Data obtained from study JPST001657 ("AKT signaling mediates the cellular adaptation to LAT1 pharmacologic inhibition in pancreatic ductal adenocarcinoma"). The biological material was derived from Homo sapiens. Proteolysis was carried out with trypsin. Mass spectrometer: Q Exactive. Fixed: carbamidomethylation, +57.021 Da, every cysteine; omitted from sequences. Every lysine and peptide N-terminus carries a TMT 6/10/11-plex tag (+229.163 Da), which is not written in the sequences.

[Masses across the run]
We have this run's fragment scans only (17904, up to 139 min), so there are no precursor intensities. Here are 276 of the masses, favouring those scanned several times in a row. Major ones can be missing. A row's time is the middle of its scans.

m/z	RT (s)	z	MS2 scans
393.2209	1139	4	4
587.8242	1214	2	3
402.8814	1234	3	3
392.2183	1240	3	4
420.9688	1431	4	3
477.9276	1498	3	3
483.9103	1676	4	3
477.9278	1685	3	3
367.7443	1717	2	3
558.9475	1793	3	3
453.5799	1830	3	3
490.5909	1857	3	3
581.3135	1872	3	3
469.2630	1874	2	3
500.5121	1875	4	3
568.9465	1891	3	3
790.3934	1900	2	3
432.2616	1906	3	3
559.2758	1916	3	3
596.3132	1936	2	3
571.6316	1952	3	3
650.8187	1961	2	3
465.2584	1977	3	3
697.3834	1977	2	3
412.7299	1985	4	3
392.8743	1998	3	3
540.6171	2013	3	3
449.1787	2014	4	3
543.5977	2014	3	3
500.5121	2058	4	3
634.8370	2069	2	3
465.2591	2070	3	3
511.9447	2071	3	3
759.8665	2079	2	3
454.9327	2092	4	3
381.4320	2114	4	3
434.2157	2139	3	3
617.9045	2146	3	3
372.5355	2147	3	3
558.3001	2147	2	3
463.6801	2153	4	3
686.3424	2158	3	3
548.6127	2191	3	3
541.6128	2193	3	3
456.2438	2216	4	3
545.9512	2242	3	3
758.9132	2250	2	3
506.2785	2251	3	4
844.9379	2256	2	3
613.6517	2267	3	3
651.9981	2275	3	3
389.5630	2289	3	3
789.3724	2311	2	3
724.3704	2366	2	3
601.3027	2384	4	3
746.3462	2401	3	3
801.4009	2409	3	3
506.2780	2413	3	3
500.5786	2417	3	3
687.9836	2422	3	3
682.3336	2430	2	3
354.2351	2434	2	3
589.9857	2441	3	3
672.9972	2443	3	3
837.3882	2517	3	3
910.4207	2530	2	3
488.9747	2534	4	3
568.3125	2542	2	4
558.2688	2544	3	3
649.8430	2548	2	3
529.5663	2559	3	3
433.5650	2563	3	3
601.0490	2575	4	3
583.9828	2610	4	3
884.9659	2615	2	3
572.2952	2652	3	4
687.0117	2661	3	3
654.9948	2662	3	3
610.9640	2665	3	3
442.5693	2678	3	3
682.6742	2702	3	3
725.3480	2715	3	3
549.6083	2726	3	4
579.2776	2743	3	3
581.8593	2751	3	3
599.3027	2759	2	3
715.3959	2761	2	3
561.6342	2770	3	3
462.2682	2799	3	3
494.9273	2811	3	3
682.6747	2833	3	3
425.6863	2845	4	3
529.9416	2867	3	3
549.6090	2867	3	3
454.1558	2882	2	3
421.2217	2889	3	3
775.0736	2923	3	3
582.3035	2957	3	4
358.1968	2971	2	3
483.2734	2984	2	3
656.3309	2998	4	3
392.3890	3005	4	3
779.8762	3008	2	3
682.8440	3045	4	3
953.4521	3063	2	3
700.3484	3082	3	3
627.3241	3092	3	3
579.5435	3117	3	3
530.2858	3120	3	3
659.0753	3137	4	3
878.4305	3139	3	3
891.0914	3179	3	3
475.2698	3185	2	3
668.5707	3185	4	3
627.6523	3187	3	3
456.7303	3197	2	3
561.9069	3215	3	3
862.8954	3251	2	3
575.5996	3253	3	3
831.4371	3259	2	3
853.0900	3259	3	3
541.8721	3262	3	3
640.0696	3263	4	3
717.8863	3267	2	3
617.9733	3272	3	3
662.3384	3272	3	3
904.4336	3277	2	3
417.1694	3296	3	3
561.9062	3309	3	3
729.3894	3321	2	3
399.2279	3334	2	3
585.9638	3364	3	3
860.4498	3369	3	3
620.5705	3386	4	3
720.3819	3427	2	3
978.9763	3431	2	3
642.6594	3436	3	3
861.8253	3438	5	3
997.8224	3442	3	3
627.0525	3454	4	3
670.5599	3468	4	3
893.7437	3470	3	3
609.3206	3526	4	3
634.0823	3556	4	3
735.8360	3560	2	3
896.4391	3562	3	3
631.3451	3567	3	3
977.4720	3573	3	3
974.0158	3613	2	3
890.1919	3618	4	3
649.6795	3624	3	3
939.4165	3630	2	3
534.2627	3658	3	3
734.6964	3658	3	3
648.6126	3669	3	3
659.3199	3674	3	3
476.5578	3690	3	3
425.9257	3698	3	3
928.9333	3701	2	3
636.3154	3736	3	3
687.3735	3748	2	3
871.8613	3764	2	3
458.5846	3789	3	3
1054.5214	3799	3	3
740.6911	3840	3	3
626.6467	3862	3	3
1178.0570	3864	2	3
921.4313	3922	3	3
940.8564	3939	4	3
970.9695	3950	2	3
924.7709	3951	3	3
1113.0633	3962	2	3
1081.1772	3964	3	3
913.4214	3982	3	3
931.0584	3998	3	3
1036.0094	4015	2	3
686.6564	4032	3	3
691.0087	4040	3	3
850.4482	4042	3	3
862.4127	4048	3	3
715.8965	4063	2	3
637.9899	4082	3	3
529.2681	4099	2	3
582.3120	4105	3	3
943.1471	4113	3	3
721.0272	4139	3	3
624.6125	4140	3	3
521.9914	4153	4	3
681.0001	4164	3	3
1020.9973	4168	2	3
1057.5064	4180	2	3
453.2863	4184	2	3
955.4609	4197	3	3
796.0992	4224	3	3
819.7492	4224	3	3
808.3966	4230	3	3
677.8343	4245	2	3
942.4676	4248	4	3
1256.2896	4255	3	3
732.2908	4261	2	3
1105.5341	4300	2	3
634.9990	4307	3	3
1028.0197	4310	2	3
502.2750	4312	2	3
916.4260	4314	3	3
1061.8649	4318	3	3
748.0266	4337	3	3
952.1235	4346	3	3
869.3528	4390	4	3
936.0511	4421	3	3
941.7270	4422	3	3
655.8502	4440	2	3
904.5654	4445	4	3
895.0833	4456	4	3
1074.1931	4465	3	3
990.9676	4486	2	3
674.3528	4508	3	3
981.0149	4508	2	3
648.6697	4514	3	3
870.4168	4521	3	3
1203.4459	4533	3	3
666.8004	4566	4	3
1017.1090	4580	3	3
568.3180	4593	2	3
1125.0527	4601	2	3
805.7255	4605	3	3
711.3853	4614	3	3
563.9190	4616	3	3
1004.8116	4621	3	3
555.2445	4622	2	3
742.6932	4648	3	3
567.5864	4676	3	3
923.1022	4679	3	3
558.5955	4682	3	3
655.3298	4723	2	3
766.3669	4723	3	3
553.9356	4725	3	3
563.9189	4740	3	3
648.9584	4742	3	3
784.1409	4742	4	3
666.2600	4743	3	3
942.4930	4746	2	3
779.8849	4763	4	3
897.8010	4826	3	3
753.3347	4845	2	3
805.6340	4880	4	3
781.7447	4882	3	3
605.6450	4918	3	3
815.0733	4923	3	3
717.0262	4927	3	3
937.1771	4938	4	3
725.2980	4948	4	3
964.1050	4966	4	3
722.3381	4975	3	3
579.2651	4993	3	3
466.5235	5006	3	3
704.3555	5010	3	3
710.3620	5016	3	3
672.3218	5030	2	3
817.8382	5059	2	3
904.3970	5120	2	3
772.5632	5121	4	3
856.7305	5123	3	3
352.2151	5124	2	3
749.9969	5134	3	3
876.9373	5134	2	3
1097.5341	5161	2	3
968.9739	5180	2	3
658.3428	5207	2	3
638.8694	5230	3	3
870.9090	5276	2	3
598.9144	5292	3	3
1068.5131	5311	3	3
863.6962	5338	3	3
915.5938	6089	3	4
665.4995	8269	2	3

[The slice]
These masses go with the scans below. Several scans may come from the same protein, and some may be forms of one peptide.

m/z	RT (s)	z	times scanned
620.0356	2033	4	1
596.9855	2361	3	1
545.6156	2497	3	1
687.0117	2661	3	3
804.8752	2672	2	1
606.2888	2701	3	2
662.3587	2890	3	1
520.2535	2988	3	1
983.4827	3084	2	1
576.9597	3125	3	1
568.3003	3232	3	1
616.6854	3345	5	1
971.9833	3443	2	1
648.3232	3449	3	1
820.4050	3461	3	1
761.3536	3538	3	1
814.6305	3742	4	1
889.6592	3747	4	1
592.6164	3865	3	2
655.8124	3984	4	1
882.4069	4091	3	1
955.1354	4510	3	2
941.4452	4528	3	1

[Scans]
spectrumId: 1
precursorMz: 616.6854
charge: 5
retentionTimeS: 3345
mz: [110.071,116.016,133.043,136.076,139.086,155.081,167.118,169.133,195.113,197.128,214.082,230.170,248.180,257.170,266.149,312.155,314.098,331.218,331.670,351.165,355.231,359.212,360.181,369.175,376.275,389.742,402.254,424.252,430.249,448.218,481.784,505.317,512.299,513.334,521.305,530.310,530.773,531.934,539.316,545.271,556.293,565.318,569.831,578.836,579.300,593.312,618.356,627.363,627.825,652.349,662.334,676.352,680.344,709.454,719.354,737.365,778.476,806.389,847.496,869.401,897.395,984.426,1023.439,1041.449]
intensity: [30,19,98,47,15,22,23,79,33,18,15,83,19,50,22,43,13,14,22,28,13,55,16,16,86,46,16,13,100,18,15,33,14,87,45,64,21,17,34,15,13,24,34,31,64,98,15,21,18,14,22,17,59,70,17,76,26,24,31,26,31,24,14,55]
Peak labels:
y1 +K: 376.275
y2 +H: 513.334
y2++: 257.170
y4 +PV: 709.454
y4++: 355.231
y7++ +PSS[+79.9663]: 530.773
y8++ +P: 579.300
y9++ +P: 627.825
y10++ +P: 676.352
b1 +E: 359.212
b2 +A: 430.249
b3 +Y: 593.312
b4 +S: 680.344
b5 +G: 737.365
b6 +C: 897.395
b7 +S: 984.426
b8 +G: 1041.449
y5-H3PO4: 778.476
y5-H3PO4++: 389.742
y7-H3PO4++: 481.784
y8-H3PO4++: 530.310
y9-H3PO4++: 578.836
y10-H3PO4++: 627.363
b4-H2O: 662.334
b5-H2O: 719.354
b8-H2O: 1023.439
a1: 331.218
a2: 402.254
a3: 565.318
a4: 652.349
a6: 869.401
internal GP: 155.081
internal PP-CO: 167.118
internal PV-CO: 169.133
internal PP: 195.113
internal PV: 197.128
internal PVD: 312.155
internal GPVD: 369.175
immonium H: 110.071
immonium C(cam): 133.043
immonium Y: 136.076
cleaved tag: 230.170
Best hit: EAYSGCSGPVDSECPPPPSS[+79.9663]PVHK
Match confidence: confident
Protein: Actin filament-associated protein 1 (AFAP1, Q8N556)

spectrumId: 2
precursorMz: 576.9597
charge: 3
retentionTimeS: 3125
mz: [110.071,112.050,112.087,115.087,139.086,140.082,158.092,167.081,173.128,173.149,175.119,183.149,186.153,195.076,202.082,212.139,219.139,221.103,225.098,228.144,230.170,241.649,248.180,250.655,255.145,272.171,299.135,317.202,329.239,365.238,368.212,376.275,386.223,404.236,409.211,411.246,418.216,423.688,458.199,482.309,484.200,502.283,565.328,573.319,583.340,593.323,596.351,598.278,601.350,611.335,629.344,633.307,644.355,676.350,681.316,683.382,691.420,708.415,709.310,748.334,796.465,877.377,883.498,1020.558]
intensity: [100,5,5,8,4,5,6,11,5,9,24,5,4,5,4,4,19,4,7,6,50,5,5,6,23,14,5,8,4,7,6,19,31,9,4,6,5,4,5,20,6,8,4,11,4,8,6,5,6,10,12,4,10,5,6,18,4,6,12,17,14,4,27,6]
Peak labels:
y1 +R: 175.119
y2 +P: 272.171
y4 +PL: 482.309
y5 +N: 596.351
y6 +S: 683.382
y7 +L: 796.465
y8 +S: 883.498
y9 +H: 1020.558
b1 +S: 317.202
b2 +S[+79.9663]: 484.200
b4 +PQ: 709.310
b5++ +H: 423.688
y1-NH3: 158.092
y2-NH3: 255.145
b2-H3PO4: 386.223
b4-H3PO4: 611.335
b6-H3PO4++: 418.216
b6-H2O++: 458.199
a4: 681.316
internal SN: 202.082
internal HS: 225.098
internal SNP: 299.135
immonium H: 110.071
immonium R-NH3: 112.087
cleaved tag: 230.170
Best hit: SS[+79.9663]PQHSLSNPLPR
Match confidence: confident
Protein: Serine/threonine-protein kinase tousled-like 2 (TLK2, Q86UE8)

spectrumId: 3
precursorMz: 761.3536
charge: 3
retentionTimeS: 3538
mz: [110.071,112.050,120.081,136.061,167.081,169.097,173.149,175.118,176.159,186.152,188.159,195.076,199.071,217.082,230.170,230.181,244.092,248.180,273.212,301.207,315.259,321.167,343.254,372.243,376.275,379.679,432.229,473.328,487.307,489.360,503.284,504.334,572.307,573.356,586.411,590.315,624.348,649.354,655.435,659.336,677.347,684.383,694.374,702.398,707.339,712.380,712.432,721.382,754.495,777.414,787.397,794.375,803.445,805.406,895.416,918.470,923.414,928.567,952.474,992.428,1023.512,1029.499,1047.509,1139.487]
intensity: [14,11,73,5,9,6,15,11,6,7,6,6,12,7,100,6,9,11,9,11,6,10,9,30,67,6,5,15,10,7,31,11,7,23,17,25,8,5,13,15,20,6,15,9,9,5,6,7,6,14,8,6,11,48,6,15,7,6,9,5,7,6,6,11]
Peak labels:
y1 +K: 376.275
y2 +Q: 504.334
b1 +A: 301.207
b2 +A: 372.243
b3 +M: 503.284
b4 +S: 590.315
b5 +S: 677.347
b6 +Q: 805.406
b7 +F: 952.474
b8 +A: 1023.512
y2-NH3: 487.307
y3-H3PO4: 573.356
y4-H3PO4: 702.398
y5-H3PO4: 803.445
y6-H3PO4: 918.470
y7-H3PO4: 1047.509
b4-H2O: 572.307
b5-H2O: 659.336
b6-H2O: 787.397
a1: 273.212
a5: 649.354
a6: 777.414
internal DT-H2O: 199.071
internal DT: 217.082
internal NE: 244.092
immonium F: 120.081
cleaved tag: 230.170
Best hit: AAMSSQFANEDTES[+79.9663]QK
Match confidence: fairly confident
Protein: Sodium-coupled neutral amino acid transporter 4 (SLC38A4, Q969I6)

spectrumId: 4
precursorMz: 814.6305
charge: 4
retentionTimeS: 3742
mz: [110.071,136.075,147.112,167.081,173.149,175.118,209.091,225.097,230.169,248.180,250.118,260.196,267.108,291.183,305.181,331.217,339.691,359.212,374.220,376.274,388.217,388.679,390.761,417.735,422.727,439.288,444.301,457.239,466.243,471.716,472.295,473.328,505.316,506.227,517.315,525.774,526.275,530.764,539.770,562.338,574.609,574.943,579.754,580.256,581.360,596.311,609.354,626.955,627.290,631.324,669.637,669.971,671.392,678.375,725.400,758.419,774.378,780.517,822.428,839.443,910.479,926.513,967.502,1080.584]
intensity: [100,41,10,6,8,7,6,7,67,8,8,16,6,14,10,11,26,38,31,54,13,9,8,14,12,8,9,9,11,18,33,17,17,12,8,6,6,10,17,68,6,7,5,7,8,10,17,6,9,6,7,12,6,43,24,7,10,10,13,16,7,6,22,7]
Peak labels:
y1 +K: 376.274
y2 +E: 505.316
y3 +G: 562.338
y4 +Y: 725.400
y5 +N: 839.443
y6 +A: 910.479
y7 +G: 967.502
y8 +L: 1080.584
b1 +E: 359.212
b2 +L: 472.295
b3 +H: 609.354
b3++: 305.181
b4++ +S[+79.9663]: 388.679
b4-H3PO4: 678.375
b4-H3PO4++: 339.691
b5-H3PO4++: 388.217
b6-H2O++: 471.716
b8-H3PO4++: 539.770
b8-H2O++: 579.754
b9-H3PO4++: 596.311
a1: 331.217
a2: 444.301
a3: 581.360
internal SH: 225.097
internal HE: 267.108
immonium H: 110.071
immonium Y: 136.075
cleaved tag: 230.169
b8-H2O++ isotope: 580.256
Best hit: ELHS[+79.9663]PSSELSSCSHEQALGANYGEK
Match confidence: confident
Protein: ETS translocation variant 5 (ETV5, P41161)

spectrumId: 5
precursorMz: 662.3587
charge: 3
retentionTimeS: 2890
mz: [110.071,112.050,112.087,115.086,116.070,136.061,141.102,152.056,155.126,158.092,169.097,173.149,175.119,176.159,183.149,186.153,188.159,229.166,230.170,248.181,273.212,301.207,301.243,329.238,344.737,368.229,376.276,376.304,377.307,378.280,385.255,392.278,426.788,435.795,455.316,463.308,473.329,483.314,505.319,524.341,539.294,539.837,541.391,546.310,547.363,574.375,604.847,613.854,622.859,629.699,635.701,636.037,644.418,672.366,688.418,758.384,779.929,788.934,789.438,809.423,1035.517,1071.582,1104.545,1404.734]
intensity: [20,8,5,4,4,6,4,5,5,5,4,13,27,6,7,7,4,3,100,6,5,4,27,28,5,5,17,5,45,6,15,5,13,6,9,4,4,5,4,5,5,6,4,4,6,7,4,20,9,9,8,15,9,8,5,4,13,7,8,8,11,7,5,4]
Peak labels:
y1 +R: 175.119
y3 +PI: 385.255
y6 +SAE: 672.366
y7 +H: 809.423
y9 +PE: 1035.517
b1 +V: 329.238
b3++ +PK: 392.278
y1-NH3: 158.092
y3-NH3: 368.229
y10-H3PO4: 1104.545
y12-H3PO4++: 779.929
b4-H3PO4++: 426.788
b6-H3PO4++: 539.837
a1: 301.243
precursor-H3PO4+++: 629.699
immonium H: 110.071
immonium R-NH3: 112.087
cleaved tag: 230.170
Best hit: VPKS[+79.9663]PEHSAEPIR
Match confidence: confident
Protein: Kinase D-interacting substrate of 220 kDa (KIDINS220, Q9ULH0)

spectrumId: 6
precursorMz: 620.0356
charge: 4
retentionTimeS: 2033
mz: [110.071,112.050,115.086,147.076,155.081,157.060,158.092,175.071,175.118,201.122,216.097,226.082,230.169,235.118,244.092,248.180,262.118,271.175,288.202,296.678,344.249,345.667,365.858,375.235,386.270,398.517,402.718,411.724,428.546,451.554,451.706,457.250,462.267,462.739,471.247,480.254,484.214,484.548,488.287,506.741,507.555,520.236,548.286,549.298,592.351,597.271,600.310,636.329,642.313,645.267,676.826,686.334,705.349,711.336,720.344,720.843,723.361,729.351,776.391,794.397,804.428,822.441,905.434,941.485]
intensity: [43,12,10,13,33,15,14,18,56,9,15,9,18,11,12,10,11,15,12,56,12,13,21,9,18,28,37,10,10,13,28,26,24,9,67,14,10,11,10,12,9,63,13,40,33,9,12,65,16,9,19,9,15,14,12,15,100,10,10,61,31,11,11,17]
Peak labels:
y1 +R: 175.118
y2 +L: 288.202
y3 +S: 375.235
y4 +S: 462.267
y5 +S: 549.298
y6 +S: 636.329
y7 +S: 723.361
y8 +A: 794.397
b1 +R: 386.270
b3++ +HS[+79.9663]: 345.667
b5++ +PD: 451.706
b6++ +H: 520.236
b8++ +PG: 597.271
b8+++: 398.517
y1-NH3: 158.092
y2-NH3: 271.175
y7-H2O: 705.349
y8-H2O: 776.391
y9-NH3: 905.434
b3-H3PO4: 592.351
b3-H3PO4++: 296.678
b5-H3PO4: 804.428
b5-H3PO4++: 402.718
b6-H3PO4: 941.485
b6-H3PO4++: 471.247
b8-H3PO4++: 548.286
b10-H3PO4++: 642.313
b12-H3PO4++: 729.351
internal SS-CO: 147.076
internal PG: 155.081
internal SS-H2O: 157.060
internal SS: 175.071
internal SL: 201.122
internal SQ: 216.097
internal HP: 235.118
immonium H: 110.071
cleaved tag: 230.169
Best hit: RHS[+79.9663]PDHPGMGSSQASSSSSLR
Match confidence: confident
Protein: Mediator of RNA polymerase II transcription subunit 19 (MED19, A0JLT2)

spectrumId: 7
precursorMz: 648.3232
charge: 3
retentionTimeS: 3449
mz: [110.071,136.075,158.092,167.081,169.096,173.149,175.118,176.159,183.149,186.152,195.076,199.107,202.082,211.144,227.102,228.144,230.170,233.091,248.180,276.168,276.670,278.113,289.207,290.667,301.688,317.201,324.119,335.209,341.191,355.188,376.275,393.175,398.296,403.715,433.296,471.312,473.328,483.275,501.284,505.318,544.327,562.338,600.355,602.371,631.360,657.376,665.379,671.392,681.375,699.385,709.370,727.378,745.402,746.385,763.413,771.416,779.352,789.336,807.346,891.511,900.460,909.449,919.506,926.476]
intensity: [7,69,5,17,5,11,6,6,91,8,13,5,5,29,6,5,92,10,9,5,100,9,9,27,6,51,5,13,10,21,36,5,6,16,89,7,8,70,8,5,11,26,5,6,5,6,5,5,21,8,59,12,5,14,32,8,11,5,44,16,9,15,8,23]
Peak labels:
y1 +K: 376.275
y2 +G: 433.296
y3 +E: 562.338
y5 +NS: 763.413
y6 +Y: 926.476
b1 +S: 317.201
b5: 807.346
y3-H2O: 544.327
y4-H2O: 631.360
y5-H2O: 745.402
y5-NH3: 746.385
y6-NH3: 909.449
b3-H3PO4: 483.275
b5-H3PO4: 709.370
b5-H2O: 789.336
b7-H3PO4: 919.506
a1: 289.207
a5: 779.352
internal PI-CO: 183.149
internal PE-CO: 199.107
internal NS: 202.082
internal PI: 211.144
internal PE: 227.102
internal YN: 278.113
immonium Y: 136.075
cleaved tag: 230.170
Best hit: SPS[+79.9663]PEPIYNSEGK
Match confidence: confident
Protein: Isoform 5 of Splicing factor 1 (SF1, Q15637-5) (or a close relative)

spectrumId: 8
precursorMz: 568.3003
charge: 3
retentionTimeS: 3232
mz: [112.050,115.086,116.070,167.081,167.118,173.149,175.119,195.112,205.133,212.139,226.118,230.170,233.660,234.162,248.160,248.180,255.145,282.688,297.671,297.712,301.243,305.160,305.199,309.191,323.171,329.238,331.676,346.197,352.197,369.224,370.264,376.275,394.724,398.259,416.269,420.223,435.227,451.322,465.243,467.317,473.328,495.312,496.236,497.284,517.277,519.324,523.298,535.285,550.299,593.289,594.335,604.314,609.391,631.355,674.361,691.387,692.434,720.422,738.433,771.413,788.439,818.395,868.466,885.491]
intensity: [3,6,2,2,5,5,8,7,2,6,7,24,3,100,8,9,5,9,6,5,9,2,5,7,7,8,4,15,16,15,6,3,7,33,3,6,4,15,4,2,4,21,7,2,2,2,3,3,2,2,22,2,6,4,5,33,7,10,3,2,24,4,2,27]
Peak labels:
y1 +R: 175.119
y3 +PP: 369.224
y4 +Q: 497.284
y5 +P: 594.335
y5++: 297.671
y6 +P: 691.387
y6++: 346.197
y7 +P: 788.439
y7++: 394.724
y8 +P: 885.491
b1 +V: 329.238
b2 +S[+79.9663]: 496.236
b3 +P: 593.289
b5 +PQ: 818.395
y2-NH3: 255.145
y3-NH3: 352.197
y6-NH3: 674.361
y7-NH3: 771.413
y8-NH3: 868.466
b2-H3PO4: 398.259
b3-H3PO4: 495.312
b5-H3PO4: 720.422
a1: 301.243
internal PP-CO: 167.118
internal PP: 195.112
internal PQ: 226.118
internal PPQ: 323.171
internal PPQP: 420.223
internal PPQPP: 517.277
cleaved tag: 230.170
Best hit: VS[+79.9663]PPQPPPPQPPR
Match confidence: confident
Protein: Isoform 5 of Splicing factor 1 (SF1, Q15637-5)

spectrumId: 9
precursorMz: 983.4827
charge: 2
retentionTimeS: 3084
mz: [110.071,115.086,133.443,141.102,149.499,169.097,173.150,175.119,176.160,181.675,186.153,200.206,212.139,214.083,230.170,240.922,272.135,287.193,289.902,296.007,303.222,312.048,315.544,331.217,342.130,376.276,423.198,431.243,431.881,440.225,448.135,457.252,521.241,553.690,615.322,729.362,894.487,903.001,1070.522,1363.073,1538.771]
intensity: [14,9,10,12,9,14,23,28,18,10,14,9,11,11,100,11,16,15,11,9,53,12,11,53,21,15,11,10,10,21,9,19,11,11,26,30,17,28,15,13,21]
Peak labels:
y1 +R: 175.119
y4 +PAN: 457.252
y6 +SA: 615.322
y7 +N: 729.362
y10 +LNN: 1070.522
b1 +T: 331.217
y2-NH3: 272.135
y4-NH3: 440.225
a1: 303.222
cleaved tag: 230.170
Best hit: TPS[+79.9663]TVTLNNNSAPANR
Match confidence: doubtful
Lower-ranked matches: TPST[+79.9663]VTLNNNSAPANR - doubtful; TPSTVT[+79.9663]LNNNSAPANR - doubtful
Positional isomers that this scan does not fully resolve.
Protein: Kinase D-interacting substrate of 220 kDa (KIDINS220, Q9ULH0)

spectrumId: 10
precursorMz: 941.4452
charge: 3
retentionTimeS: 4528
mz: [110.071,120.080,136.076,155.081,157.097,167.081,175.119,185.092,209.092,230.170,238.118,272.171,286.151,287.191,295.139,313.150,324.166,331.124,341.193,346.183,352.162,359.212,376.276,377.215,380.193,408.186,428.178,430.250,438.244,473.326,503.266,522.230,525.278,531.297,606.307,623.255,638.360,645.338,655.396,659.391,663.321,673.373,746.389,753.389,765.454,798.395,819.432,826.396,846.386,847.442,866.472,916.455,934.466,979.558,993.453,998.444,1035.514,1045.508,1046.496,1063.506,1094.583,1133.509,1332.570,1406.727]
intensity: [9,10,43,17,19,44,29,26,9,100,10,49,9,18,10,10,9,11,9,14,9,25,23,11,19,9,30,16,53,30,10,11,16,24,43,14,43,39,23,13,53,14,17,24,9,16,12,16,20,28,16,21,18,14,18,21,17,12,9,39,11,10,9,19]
Peak labels:
y1 +R: 175.119
y2 +P: 272.171
y5 +SPS[+79.9663]: 623.255
b1 +E: 359.212
b2 +A: 430.250
b3 +T: 531.297
b4 +N: 645.338
b5 +T: 746.389
b6 +T: 847.442
b7 +S: 934.466
b8 +E: 1063.506
y3-H3PO4: 341.193
y4-H3PO4: 438.244
y5-H3PO4: 525.278
y6-H3PO4: 638.360
y7-H3PO4: 753.389
y8-H3PO4: 866.472
y9-H3PO4: 979.558
y10-H3PO4: 1094.583
y13-H3PO4: 1406.727
b7-H2O: 916.455
b8-H2O: 1045.508
a8: 1035.514
internal PS-CO: 157.097
internal PS-H2O: 167.081
internal PS: 185.092
internal PSQ-H2O: 295.139
internal PSQ: 313.150
internal SQD: 331.124
internal PSQD: 428.178
cleaved tag: 230.170
Best hit: EATNTTSEPSAPSQDLLDLSPS[+79.9663]PR
Match confidence: confident
Protein: TOM1-like protein 1 (TOM1L1, O75674)

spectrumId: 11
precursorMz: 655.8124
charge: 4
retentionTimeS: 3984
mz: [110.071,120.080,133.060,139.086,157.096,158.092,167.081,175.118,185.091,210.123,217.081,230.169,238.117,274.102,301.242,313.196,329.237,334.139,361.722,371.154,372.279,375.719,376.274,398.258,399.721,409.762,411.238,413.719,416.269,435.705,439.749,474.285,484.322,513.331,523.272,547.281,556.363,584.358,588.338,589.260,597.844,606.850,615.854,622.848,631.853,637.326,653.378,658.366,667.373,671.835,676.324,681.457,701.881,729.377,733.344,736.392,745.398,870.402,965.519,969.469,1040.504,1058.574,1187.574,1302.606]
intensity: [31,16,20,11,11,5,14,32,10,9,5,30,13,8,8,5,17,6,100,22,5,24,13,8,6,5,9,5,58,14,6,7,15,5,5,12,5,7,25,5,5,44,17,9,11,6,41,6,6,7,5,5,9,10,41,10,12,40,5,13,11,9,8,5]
Peak labels:
y1 +R: 175.118
y5: 547.281
y6 +E: 676.324
y7 +G: 733.344
y8 +H: 870.402
y8++: 435.705
y9 +V: 969.469
y10 +A: 1040.504
y11 +F: 1187.574
y12 +D: 1302.606
b1 +V: 329.237
b2 +S: 416.269
b4 +PA: 584.358
y1-NH3: 158.092
b2-H2O: 398.258
b5-H3PO4: 653.378
b9-H3PO4: 965.519
a1: 301.242
a4: 556.363
internal SP-CO: 157.096
internal SP-H2O: 167.081
internal SP: 185.091
internal ES: 217.081
internal SAD: 274.102
internal ADF: 334.139
internal PSAD: 371.154
internal PSADFA: 589.260
immonium H: 110.071
immonium F: 120.080
cleaved tag: 230.169
Best hit: VSPAS[+79.9663]PAGSPSADFAVHGESLGDR
Match confidence: confident
Protein: Endosome-associated-trafficking regulator 1 (ENTR1, Q96C92)

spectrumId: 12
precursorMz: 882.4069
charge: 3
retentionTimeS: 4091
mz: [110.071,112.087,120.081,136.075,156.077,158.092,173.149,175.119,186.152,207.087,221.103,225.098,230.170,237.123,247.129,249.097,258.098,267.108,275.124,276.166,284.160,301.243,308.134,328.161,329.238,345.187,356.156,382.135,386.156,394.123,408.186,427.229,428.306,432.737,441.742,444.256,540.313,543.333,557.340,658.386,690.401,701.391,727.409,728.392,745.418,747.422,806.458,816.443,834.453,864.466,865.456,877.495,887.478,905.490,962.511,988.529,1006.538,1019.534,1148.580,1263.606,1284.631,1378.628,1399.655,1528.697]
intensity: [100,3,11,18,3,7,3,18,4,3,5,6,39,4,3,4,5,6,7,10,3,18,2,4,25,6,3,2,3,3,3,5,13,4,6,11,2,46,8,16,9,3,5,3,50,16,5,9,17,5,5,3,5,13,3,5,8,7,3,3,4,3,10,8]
Peak labels:
y1 +R: 175.119
y2 +T: 276.166
y5++ +LVS[+79.9663]: 328.161
b1 +V: 329.238
b2 +V: 428.306
b3 +D: 543.333
b4 +F: 690.401
b5 +G: 747.422
b6 +S: 834.453
b7 +A: 905.490
b8 +T: 1006.538
b10 +YD: 1284.631
b11 +D: 1399.655
b12 +E: 1528.697
y1-NH3: 158.092
y3-H3PO4: 345.187
y4-H3PO4: 444.256
y5-H3PO4: 557.340
y6-H3PO4: 658.386
y7-H3PO4: 745.418
y8-H3PO4++: 441.742
y9-H3PO4: 1019.534
y10-H3PO4: 1148.580
y11-H3PO4: 1263.606
y12-H3PO4: 1378.628
b6-H2O: 816.443
b7-H2O: 887.478
b8-H2O: 988.529
a1: 301.243
a6: 806.458
a7: 877.495
internal HS-H2O: 207.087
internal HS: 225.098
internal HH-CO: 247.129
internal EH-H2O: 249.097
internal EH: 267.108
internal HH: 275.124
internal DEH: 382.135
internal YDD: 394.123
immonium H: 110.071
immonium R-NH3: 112.087
immonium F: 120.081
immonium Y: 136.075
cleaved tag: 230.170
Best hit: VVDFGSATYDDEHHSTLVS[+79.9663]TR
Match confidence: fairly confident
Lower-ranked matches: VVDFGSATYDDEHHSTLVST[+79.9663]R - doubtful
Positional isomers that this scan does not fully resolve.
Protein: Dual specificity protein kinase CLK1 (CLK1, P49759) (or a close relative)

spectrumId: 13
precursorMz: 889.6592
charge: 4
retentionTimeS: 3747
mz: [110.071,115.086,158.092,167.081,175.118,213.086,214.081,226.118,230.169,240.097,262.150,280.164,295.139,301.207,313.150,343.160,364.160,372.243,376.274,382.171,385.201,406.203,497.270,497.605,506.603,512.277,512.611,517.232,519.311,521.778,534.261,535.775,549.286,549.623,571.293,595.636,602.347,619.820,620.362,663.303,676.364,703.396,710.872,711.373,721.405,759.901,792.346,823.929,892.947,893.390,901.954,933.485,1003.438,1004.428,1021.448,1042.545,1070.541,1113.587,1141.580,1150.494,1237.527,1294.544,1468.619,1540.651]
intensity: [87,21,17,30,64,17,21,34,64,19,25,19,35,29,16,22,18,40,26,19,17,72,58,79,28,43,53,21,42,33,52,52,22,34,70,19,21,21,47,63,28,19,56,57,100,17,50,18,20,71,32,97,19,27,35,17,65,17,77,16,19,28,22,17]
Peak labels:
y1 +R: 175.118
y2 +S: 262.150
y4 +GS: 406.203
y5 +Q: 534.261
y6 +E: 663.303
y7 +E: 792.346
y8 +T: 893.390
y9 +Q: 1021.448
y10 +E: 1150.494
y11 +S: 1237.527
y12 +G: 1294.544
y14 +SS: 1468.619
b1 +A: 301.207
b2 +A: 372.243
b3 +F: 519.311
b4 +T: 620.362
b5 +T: 721.405
b7 +PD: 933.485
b8 +H: 1070.541
b8++: 535.775
b9 +A: 1141.580
b9++: 571.293
b10++ +P: 619.820
b11++ +L: 676.364
y1-NH3: 158.092
y5-NH3: 517.232
y9-H2O: 1003.438
y9-NH3: 1004.428
b4-H2O: 602.347
b5-H2O: 703.396
b12-H3PO4++: 710.872
a8: 1042.545
a9: 1113.587
internal PD: 213.086
internal PQ: 226.118
internal PQS-H2O: 295.139
internal PQS: 313.150
immonium H: 110.071
cleaved tag: 230.169
b12-H3PO4++ isotope: 711.373
Best hit: AAFTTPDHAPLS[+79.9663]PQSSVASSGSEQTEEQGSSR
Match confidence: fairly confident
Protein: Protein Smaug homolog 2 (SAMD4B, Q5PRF9)

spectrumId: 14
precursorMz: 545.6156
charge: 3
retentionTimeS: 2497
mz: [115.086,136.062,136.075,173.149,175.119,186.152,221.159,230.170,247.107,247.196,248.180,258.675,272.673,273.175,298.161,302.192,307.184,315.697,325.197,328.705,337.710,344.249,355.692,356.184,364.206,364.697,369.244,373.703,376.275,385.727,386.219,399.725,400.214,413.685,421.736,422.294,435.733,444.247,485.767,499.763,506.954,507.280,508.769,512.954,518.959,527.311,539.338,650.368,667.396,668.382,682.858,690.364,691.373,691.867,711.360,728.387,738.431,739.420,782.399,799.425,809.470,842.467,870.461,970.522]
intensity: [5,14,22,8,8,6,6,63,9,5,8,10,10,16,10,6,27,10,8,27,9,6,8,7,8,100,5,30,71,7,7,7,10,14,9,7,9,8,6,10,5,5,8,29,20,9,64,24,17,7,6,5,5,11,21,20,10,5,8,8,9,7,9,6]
Peak labels:
y1 +K: 376.275
y2 +Y: 539.338
y3 +Q: 667.396
y4 +A: 738.431
y5 +A: 809.470
b3++ +RTG: 272.673
b5++ +S[+79.9663]N[+0.9840]: 413.685
y3-NH3: 650.368
b3-NH3: 527.311
b4-H3PO4++: 307.184
b5-H3PO4: 728.387
b5-H3PO4++: 364.697
b6-H3PO4: 799.425
b6-H3PO4++: 400.214
b7-H3PO4: 870.461
b7-H3PO4++: 435.733
b8-H3PO4++: 499.763
precursor-H3PO4+++: 512.954
immonium Y: 136.075
cleaved tag: 230.170
Best hit: RTGS[+79.9663]N[+0.9840]AAQYK
Match confidence: fairly confident
Protein: Actin filament-associated protein 1 (AFAP1, Q8N556)

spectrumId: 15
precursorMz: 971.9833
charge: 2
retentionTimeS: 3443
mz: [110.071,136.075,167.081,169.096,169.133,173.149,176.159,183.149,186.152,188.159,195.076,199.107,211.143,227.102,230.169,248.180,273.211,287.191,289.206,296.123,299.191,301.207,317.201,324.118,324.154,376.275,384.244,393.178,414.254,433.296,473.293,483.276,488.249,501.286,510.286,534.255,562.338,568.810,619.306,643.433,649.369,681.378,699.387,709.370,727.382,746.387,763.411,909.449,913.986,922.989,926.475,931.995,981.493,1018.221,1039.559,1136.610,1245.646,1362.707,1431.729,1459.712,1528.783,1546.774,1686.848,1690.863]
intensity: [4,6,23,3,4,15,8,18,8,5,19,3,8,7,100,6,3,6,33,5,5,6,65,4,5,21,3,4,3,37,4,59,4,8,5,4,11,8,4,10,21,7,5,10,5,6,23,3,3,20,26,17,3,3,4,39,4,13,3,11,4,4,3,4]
The same neutral mass as scan 7, at another charge and at about the same time. Shared peaks include that scan's b1, y1, y2, y3, y5 and y6.
Peak labels:
y1 +K: 376.275
y2 +G: 433.296
y3 +E: 562.338
y4 +S: 649.369
y5 +N: 763.411
y6 +Y: 926.475
y7 +I: 1039.559
y8 +P: 1136.610
y8++: 568.810
y10 +PE: 1362.707
b1 +S: 317.201
b2 +P: 414.254
y5-NH3: 746.387
y6-NH3: 909.449
y11-H3PO4: 1431.729
y12-H3PO4: 1528.783
b3-H3PO4: 483.276
b5-H3PO4: 709.370
a1: 289.206
precursor-H3PO4++: 922.989
internal PI-CO: 183.149
internal PE-CO: 199.107
internal PI: 211.143
internal PE: 227.102
internal PEP: 324.154
internal PIYN: 488.249
immonium Y: 136.075
cleaved tag: 230.169
Best hit: SPS[+79.9663]PEPIYNSEGK
Match confidence: confident
Protein: Isoform 5 of Splicing factor 1 (SF1, Q15637-5) (or a close relative)

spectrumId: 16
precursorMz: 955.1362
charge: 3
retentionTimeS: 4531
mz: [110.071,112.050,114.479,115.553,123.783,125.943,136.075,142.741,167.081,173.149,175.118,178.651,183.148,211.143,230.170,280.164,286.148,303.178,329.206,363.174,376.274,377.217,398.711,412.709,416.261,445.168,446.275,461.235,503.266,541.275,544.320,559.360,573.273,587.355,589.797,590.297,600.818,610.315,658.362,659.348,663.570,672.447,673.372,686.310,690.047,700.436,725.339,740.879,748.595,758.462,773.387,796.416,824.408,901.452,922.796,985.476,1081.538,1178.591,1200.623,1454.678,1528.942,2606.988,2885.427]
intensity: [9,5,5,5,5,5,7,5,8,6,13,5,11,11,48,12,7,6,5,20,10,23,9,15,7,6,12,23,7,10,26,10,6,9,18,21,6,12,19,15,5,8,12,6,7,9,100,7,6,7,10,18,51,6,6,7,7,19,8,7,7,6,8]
Peak labels:
y1 +R: 175.118
y2 +Q: 303.178
y3 +I: 416.261
y4 +Q: 544.320
y5 +N: 658.362
y6 +N[+0.9840]: 773.387
y7 +Q: 901.452
y9++ +PM[+15.9949]: 573.273
b4: 610.315
b5 +D: 725.339
b5++: 363.174
b6 +V: 824.408
b6++: 412.709
b7++ +P: 461.235
y2-NH3: 286.148
y9-CH4SO: 1081.538
y9-CH4SO++: 541.275
y10-CH4SO: 1178.591
b10-H3PO4: 1200.623
b10-H3PO4++: 600.818
a6: 796.416
internal PL-CO: 183.148
internal PL: 211.143
immonium H: 110.071
cleaved tag: 230.170
Best hit: AGHDDVPPLS[+79.9663]PLLPPM[+15.9949]QN[+0.9840]NQIQR
Match confidence: tentative
Lower-ranked matches: AGHDDVPPLS[+79.9663]PLLPPM[+15.9949]QNN[+0.9840]QIQR - tentative
Protein: Suppressor of cytokine signaling 6 (SOCS6, O14544)

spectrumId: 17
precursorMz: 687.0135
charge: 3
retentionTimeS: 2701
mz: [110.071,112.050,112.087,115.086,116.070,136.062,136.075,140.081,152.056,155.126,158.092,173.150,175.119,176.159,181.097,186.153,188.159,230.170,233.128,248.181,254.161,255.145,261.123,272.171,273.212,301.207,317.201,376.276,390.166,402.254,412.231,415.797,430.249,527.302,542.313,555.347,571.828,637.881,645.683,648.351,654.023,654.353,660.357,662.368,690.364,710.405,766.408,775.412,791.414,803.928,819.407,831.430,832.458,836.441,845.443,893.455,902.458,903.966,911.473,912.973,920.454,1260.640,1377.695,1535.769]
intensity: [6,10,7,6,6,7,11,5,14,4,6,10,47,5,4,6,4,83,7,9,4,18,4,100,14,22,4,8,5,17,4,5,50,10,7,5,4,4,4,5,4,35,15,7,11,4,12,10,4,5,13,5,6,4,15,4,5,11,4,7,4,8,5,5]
Peak labels:
y1 +R: 175.119
y2 +P: 272.171
b1 +A: 301.207
b2 +E: 430.249
b3 +P: 527.302
b4 +Y: 690.364
b5 +E: 819.407
b6 +T: 920.454
b10++: 775.412
b11++ +G: 803.928
y1-NH3: 158.092
y2-H2O: 254.161
y2-NH3: 255.145
y4-H3PO4: 412.231
y9-H3PO4++: 571.828
b10-H2O++: 766.408
b12-H3PO4++: 845.443
a1: 273.212
a2: 402.254
a4: 662.368
a5: 791.414
precursor-H3PO4+++: 654.353
internal PY-CO: 233.128
internal PY: 261.123
internal EPY: 390.166
immonium R-NH3: 112.087
immonium Y: 136.075
cleaved tag: 230.170
Best hit: AEPYETSQGKGT[+79.9663]PR
Match confidence: confident
Protein: Serine/threonine-protein kinase tousled-like 2 (TLK2, Q86UE8)

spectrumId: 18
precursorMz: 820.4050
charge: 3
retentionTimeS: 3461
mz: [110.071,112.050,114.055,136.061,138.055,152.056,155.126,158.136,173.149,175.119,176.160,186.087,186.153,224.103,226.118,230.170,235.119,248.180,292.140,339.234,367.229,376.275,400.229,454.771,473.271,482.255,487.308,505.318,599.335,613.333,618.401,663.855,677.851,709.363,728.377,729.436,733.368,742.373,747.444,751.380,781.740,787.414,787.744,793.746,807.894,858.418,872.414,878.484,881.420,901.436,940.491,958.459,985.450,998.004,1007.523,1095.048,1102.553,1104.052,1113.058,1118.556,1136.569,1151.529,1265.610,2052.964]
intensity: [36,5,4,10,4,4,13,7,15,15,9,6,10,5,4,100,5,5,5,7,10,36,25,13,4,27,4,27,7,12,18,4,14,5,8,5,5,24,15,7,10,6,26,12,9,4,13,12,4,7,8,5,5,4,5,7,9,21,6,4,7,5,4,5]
Peak labels:
y1 +K: 376.275
y2 +E: 505.318
y3 +I: 618.401
y4 +E: 747.444
y5 +M: 878.484
y6 +E: 1007.523
y7 +E: 1136.569
y8 +E: 1265.610
b1 +H: 367.229
b2 +D: 482.255
y2-H2O: 487.308
y4-H2O: 729.436
y7-H2O: 1118.556
y12-H3PO4++: 940.491
y13-H3PO4++: 998.004
b4-H3PO4++: 454.771
b7-H3PO4++: 613.333
b8-H3PO4++: 677.851
b9-H3PO4++: 742.373
b10-H3PO4++: 807.894
b11-H3PO4++: 872.414
a1: 339.234
precursor-H3PO4+++: 787.744
immonium H: 110.071
cleaved tag: 230.170
Best hit: HDKS[+79.9663]STEEEMEIEK
Match confidence: fairly confident
Protein: Golgin subfamily B member 1 (GOLGB1, Q14789)

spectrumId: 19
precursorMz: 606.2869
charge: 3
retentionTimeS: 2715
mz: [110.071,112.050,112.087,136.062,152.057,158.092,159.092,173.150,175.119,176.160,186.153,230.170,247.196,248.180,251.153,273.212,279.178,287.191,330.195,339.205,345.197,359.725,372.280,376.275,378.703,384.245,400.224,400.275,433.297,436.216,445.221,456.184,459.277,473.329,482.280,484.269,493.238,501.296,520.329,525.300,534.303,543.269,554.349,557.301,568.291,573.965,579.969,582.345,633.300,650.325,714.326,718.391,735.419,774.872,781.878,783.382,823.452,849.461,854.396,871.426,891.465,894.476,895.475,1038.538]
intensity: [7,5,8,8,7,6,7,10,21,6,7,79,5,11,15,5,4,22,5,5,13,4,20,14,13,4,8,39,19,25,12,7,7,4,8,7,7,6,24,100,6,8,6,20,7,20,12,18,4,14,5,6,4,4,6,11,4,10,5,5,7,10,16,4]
Peak labels: -
Best hit: not identified

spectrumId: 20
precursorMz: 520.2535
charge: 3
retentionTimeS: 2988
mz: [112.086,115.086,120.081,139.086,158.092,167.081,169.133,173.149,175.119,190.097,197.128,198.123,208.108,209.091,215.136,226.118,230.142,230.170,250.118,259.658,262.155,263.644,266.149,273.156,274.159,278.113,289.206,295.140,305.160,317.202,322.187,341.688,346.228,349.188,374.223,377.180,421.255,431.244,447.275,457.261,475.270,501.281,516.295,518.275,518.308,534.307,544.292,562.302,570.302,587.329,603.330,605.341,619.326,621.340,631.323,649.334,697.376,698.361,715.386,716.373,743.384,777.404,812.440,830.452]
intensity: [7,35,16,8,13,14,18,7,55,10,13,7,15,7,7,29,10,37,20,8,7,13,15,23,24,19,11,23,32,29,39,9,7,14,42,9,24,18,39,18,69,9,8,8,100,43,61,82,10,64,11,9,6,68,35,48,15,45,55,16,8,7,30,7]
Peak labels:
y1 +R: 175.119
y2 +F: 322.187
y3 +V: 421.255
y4 +P: 518.308
y4++: 259.658
b1 +S: 317.202
b2 +G: 374.223
b3 +T: 475.270
b4 +S: 562.302
b5 +S: 649.334
y1-NH3: 158.092
y2-NH3: 305.160
y4-NH3: 501.281
y5-H3PO4: 587.329
y6-H3PO4: 715.386
y7-H3PO4: 812.440
b3-H2O: 457.261
b4-H2O: 544.292
b5-H2O: 631.323
a1: 289.206
a2: 346.228
a3: 447.275
a4: 534.307
a5: 621.340
internal PV-CO: 169.133
internal PV: 197.128
internal PQ-CO: 198.123
internal PQ: 226.118
immonium R-NH3: 112.086
immonium F: 120.081
cleaved tag: 230.170
Best hit: SGTSSPQS[+79.9663]PVFR
Match confidence: fairly confident
Lower-ranked matches: SGTSS[+79.9663]PQSPVFR - doubtful
Positional isomers that this scan does not fully resolve.
Protein: Actin filament-associated protein 1 (AFAP1, Q8N556)

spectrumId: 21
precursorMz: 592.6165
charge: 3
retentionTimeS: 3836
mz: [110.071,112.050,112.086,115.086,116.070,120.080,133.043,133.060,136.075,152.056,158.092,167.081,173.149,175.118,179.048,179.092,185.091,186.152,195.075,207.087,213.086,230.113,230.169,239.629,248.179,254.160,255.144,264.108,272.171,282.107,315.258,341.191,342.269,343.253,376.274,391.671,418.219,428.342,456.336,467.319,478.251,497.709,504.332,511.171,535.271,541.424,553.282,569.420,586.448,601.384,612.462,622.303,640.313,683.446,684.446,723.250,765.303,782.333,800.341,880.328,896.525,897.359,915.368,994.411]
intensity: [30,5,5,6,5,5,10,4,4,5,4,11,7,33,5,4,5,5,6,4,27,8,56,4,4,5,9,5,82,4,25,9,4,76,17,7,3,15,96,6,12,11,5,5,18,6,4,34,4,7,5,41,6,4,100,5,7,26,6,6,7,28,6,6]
Peak labels:
y1 +R: 175.118
y2 +P: 272.171
b1 +L: 343.253
b2 +L: 456.336
b3 +I: 569.420
b4 +D: 684.446
b6 +PN[+0.9840]: 896.525
y1-NH3: 158.092
y2-H2O: 254.160
y2-NH3: 255.144
y3-H3PO4: 341.191
y4-H3PO4: 478.251
y4-H3PO4++: 239.629
y5-H3PO4: 535.271
y6-H3PO4: 622.303
y7-H3PO4: 782.333
y7-H3PO4++: 391.671
y8-H3PO4: 897.359
y9-H3PO4: 994.411
y9-H3PO4++: 497.709
a1: 315.258
a2: 428.342
a3: 541.424
internal DP-CO: 185.091
internal DP: 213.086
immonium H: 110.071
immonium R-NH3: 112.086
immonium C(cam): 133.043
cleaved tag: 230.169
Best hit: LLIDPN[+0.9840]CSGHS[+79.9663]PR
Match confidence: fairly confident
Protein: Microprocessor complex subunit DGCR8 (DGCR8, Q8WYQ5)

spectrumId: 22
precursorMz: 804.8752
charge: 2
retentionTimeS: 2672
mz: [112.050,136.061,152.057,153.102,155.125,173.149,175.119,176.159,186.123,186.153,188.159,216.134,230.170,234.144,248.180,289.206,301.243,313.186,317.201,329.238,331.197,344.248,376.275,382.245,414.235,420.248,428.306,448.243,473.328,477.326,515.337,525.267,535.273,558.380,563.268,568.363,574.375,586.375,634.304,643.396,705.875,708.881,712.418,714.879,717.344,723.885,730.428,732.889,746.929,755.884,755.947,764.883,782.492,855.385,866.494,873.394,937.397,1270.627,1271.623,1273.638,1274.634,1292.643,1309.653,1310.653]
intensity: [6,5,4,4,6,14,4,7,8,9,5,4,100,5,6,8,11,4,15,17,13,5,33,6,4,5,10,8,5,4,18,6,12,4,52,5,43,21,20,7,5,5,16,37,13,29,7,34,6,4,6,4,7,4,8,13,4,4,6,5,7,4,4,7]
Peak labels:
y1 +K: 376.275
y2 +T: 477.326
y3 +P: 574.375
b1 +S: 317.201
b2 +M: 448.243
b3 +D: 563.268
b4 +A: 634.304
y4-H3PO4: 643.396
y5-H3PO4: 730.428
b5-CH4SO: 717.344
b7-H3PO4: 937.397
a1: 289.206
a2: 420.248
a3: 535.273
precursor-H3PO4++: 755.884
cleaved tag: 230.170
Best hit: SMDAM[+15.9949]SS[+79.9663]PTK
Match confidence: fairly confident
Lower-ranked matches: SMDAM[+15.9949]S[+79.9663]SPTK - doubtful
Positional isomers that this scan does not fully resolve.
Protein: Microtubule-actin cross-linking factor 1, isoforms 1/2/3/4/5 (MACF1, Q9UPN3)

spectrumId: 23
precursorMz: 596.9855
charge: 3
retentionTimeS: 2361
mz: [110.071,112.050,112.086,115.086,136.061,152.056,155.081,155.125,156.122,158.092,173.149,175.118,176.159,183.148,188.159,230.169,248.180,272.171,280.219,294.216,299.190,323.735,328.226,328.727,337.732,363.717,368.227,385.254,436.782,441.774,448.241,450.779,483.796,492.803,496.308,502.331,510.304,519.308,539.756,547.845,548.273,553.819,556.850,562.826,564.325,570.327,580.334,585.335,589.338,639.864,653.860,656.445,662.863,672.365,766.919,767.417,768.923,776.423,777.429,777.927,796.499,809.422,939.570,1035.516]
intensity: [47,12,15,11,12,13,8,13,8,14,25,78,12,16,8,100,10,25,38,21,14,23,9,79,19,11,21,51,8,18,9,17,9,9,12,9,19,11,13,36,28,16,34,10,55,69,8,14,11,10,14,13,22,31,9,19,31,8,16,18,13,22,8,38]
Compared with scan 5, this peptide measures about 196.12 Da lighter. Shared peaks include scan 5's y1, y3, y6, y7 and y9. Moved by the same mass, divided by the ion's charge: that scan's b3++ to 294.216 (b1++ here).
Peak labels:
y1 +R: 175.118
y3 +PI: 385.254
y5 +AE: 585.335
y6 +S: 672.365
y7 +H: 809.422
y9 +PE: 1035.516
b1++ +K: 294.216
y1-NH3: 158.092
y3-NH3: 368.227
b2-H3PO4: 656.445
b2-H3PO4++: 328.727
b4-H3PO4++: 441.774
b5-H3PO4++: 510.304
b6-H3PO4++: 553.819
b7-H3PO4++: 589.338
b8-H3PO4++: 653.860
precursor-H3PO4+++: 564.325
immonium H: 110.071
immonium R-NH3: 112.086
cleaved tag: 230.169
Best hit: KS[+79.9663]PEHSAEPIR
Match confidence: confident
Protein: Kinase D-interacting substrate of 220 kDa (KIDINS220, Q9ULH0)

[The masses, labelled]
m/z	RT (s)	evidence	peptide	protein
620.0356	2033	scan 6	RHS[+79.9663]PDHPGMGSSQASSSSSLR	MED19
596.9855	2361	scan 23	KS[+79.9663]PEHSAEPIR	KIDINS220
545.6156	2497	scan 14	RTGS[+79.9663]N[+0.9840]AAQYK	AFAP1
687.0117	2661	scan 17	AEPYETSQGKGT[+79.9663]PR	TLK2
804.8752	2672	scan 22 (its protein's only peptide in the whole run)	SMDAM[+15.9949]SS[+79.9663]PTK (site uncertain)	MACF1 (rests on one peptide)
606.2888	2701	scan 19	no label	-
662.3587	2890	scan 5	VPKS[+79.9663]PEHSAEPIR	KIDINS220
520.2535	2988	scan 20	SGTSSPQS[+79.9663]PVFR (site uncertain)	AFAP1
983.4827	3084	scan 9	TPS[+79.9663]TVTLNNNSAPANR (site uncertain)	KIDINS220
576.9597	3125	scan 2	SS[+79.9663]PQHSLSNPLPR	TLK2
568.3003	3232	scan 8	VS[+79.9663]PPQPPPPQPPR	SF1
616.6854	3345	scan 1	EAYSGCSGPVDSECPPPPSS[+79.9663]PVHK	AFAP1
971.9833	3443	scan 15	SPS[+79.9663]PEPIYNSEGK	SF1 (or a close relative)
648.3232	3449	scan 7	SPS[+79.9663]PEPIYNSEGK	SF1 (or a close relative)
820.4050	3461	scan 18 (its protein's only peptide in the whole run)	HDKS[+79.9663]STEEEMEIEK	GOLGB1 (rests on one peptide)
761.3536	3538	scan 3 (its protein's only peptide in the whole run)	AAMSSQFANEDTES[+79.9663]QK	SLC38A4 (rests on one peptide)
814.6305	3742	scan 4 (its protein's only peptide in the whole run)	ELHS[+79.9663]PSSELSSCSHEQALGANYGEK	ETV5 (rests on one peptide)
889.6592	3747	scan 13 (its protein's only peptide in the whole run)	AAFTTPDHAPLS[+79.9663]PQSSVASSGSEQTEEQGSSR	SAMD4B (rests on one peptide)
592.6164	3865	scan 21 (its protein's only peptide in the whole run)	LLIDPN[+0.9840]CSGHS[+79.9663]PR	DGCR8 (rests on one peptide)
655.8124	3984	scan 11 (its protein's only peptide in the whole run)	VSPAS[+79.9663]PAGSPSADFAVHGESLGDR	ENTR1 (rests on one peptide)
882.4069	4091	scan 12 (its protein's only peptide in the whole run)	VVDFGSATYDDEHHSTLVS[+79.9663]TR (site uncertain)	CLK1 (or a close relative) (rests on one peptide)
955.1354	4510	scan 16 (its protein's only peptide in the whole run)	AGHDDVPPLS[+79.9663]PLLPPM[+15.9949]QN[+0.9840]NQIQR (uncertain)	SOCS6 (rests on one peptide)
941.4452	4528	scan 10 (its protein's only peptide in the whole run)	EATNTTSEPSAPSQDLLDLSPS[+79.9663]PR	TOM1L1 (rests on one peptide)

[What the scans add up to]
- Scans 1, 14 and 20: 3 peptides of Actin filament-associated protein 1 (AFAP1, Q8N556). These scans cover residues 246-269, 545-554 and 661-672 of its 730 residues.
- Scans 2 and 17: 2 peptides of Serine/threonine-protein kinase tousled-like 2 (TLK2, Q86UE8). These scans cover residues 67-80 and 110-122 of its 772 residues.
- Scans 5, 9 and 23: 3 peptides of Kinase D-interacting substrate of 220 kDa (KIDINS220, Q9ULH0). These scans cover residues 1552-1564 and 1679-1694 of its 1771 residues.
- Scans 7, 8 and 15: 2 peptides of Isoform 5 of Splicing factor 1 (SF1, Q15637-5). These scans cover residues 111-123 and 205-217 of its 673 residues. 1 of the peptides could also come from a close relative.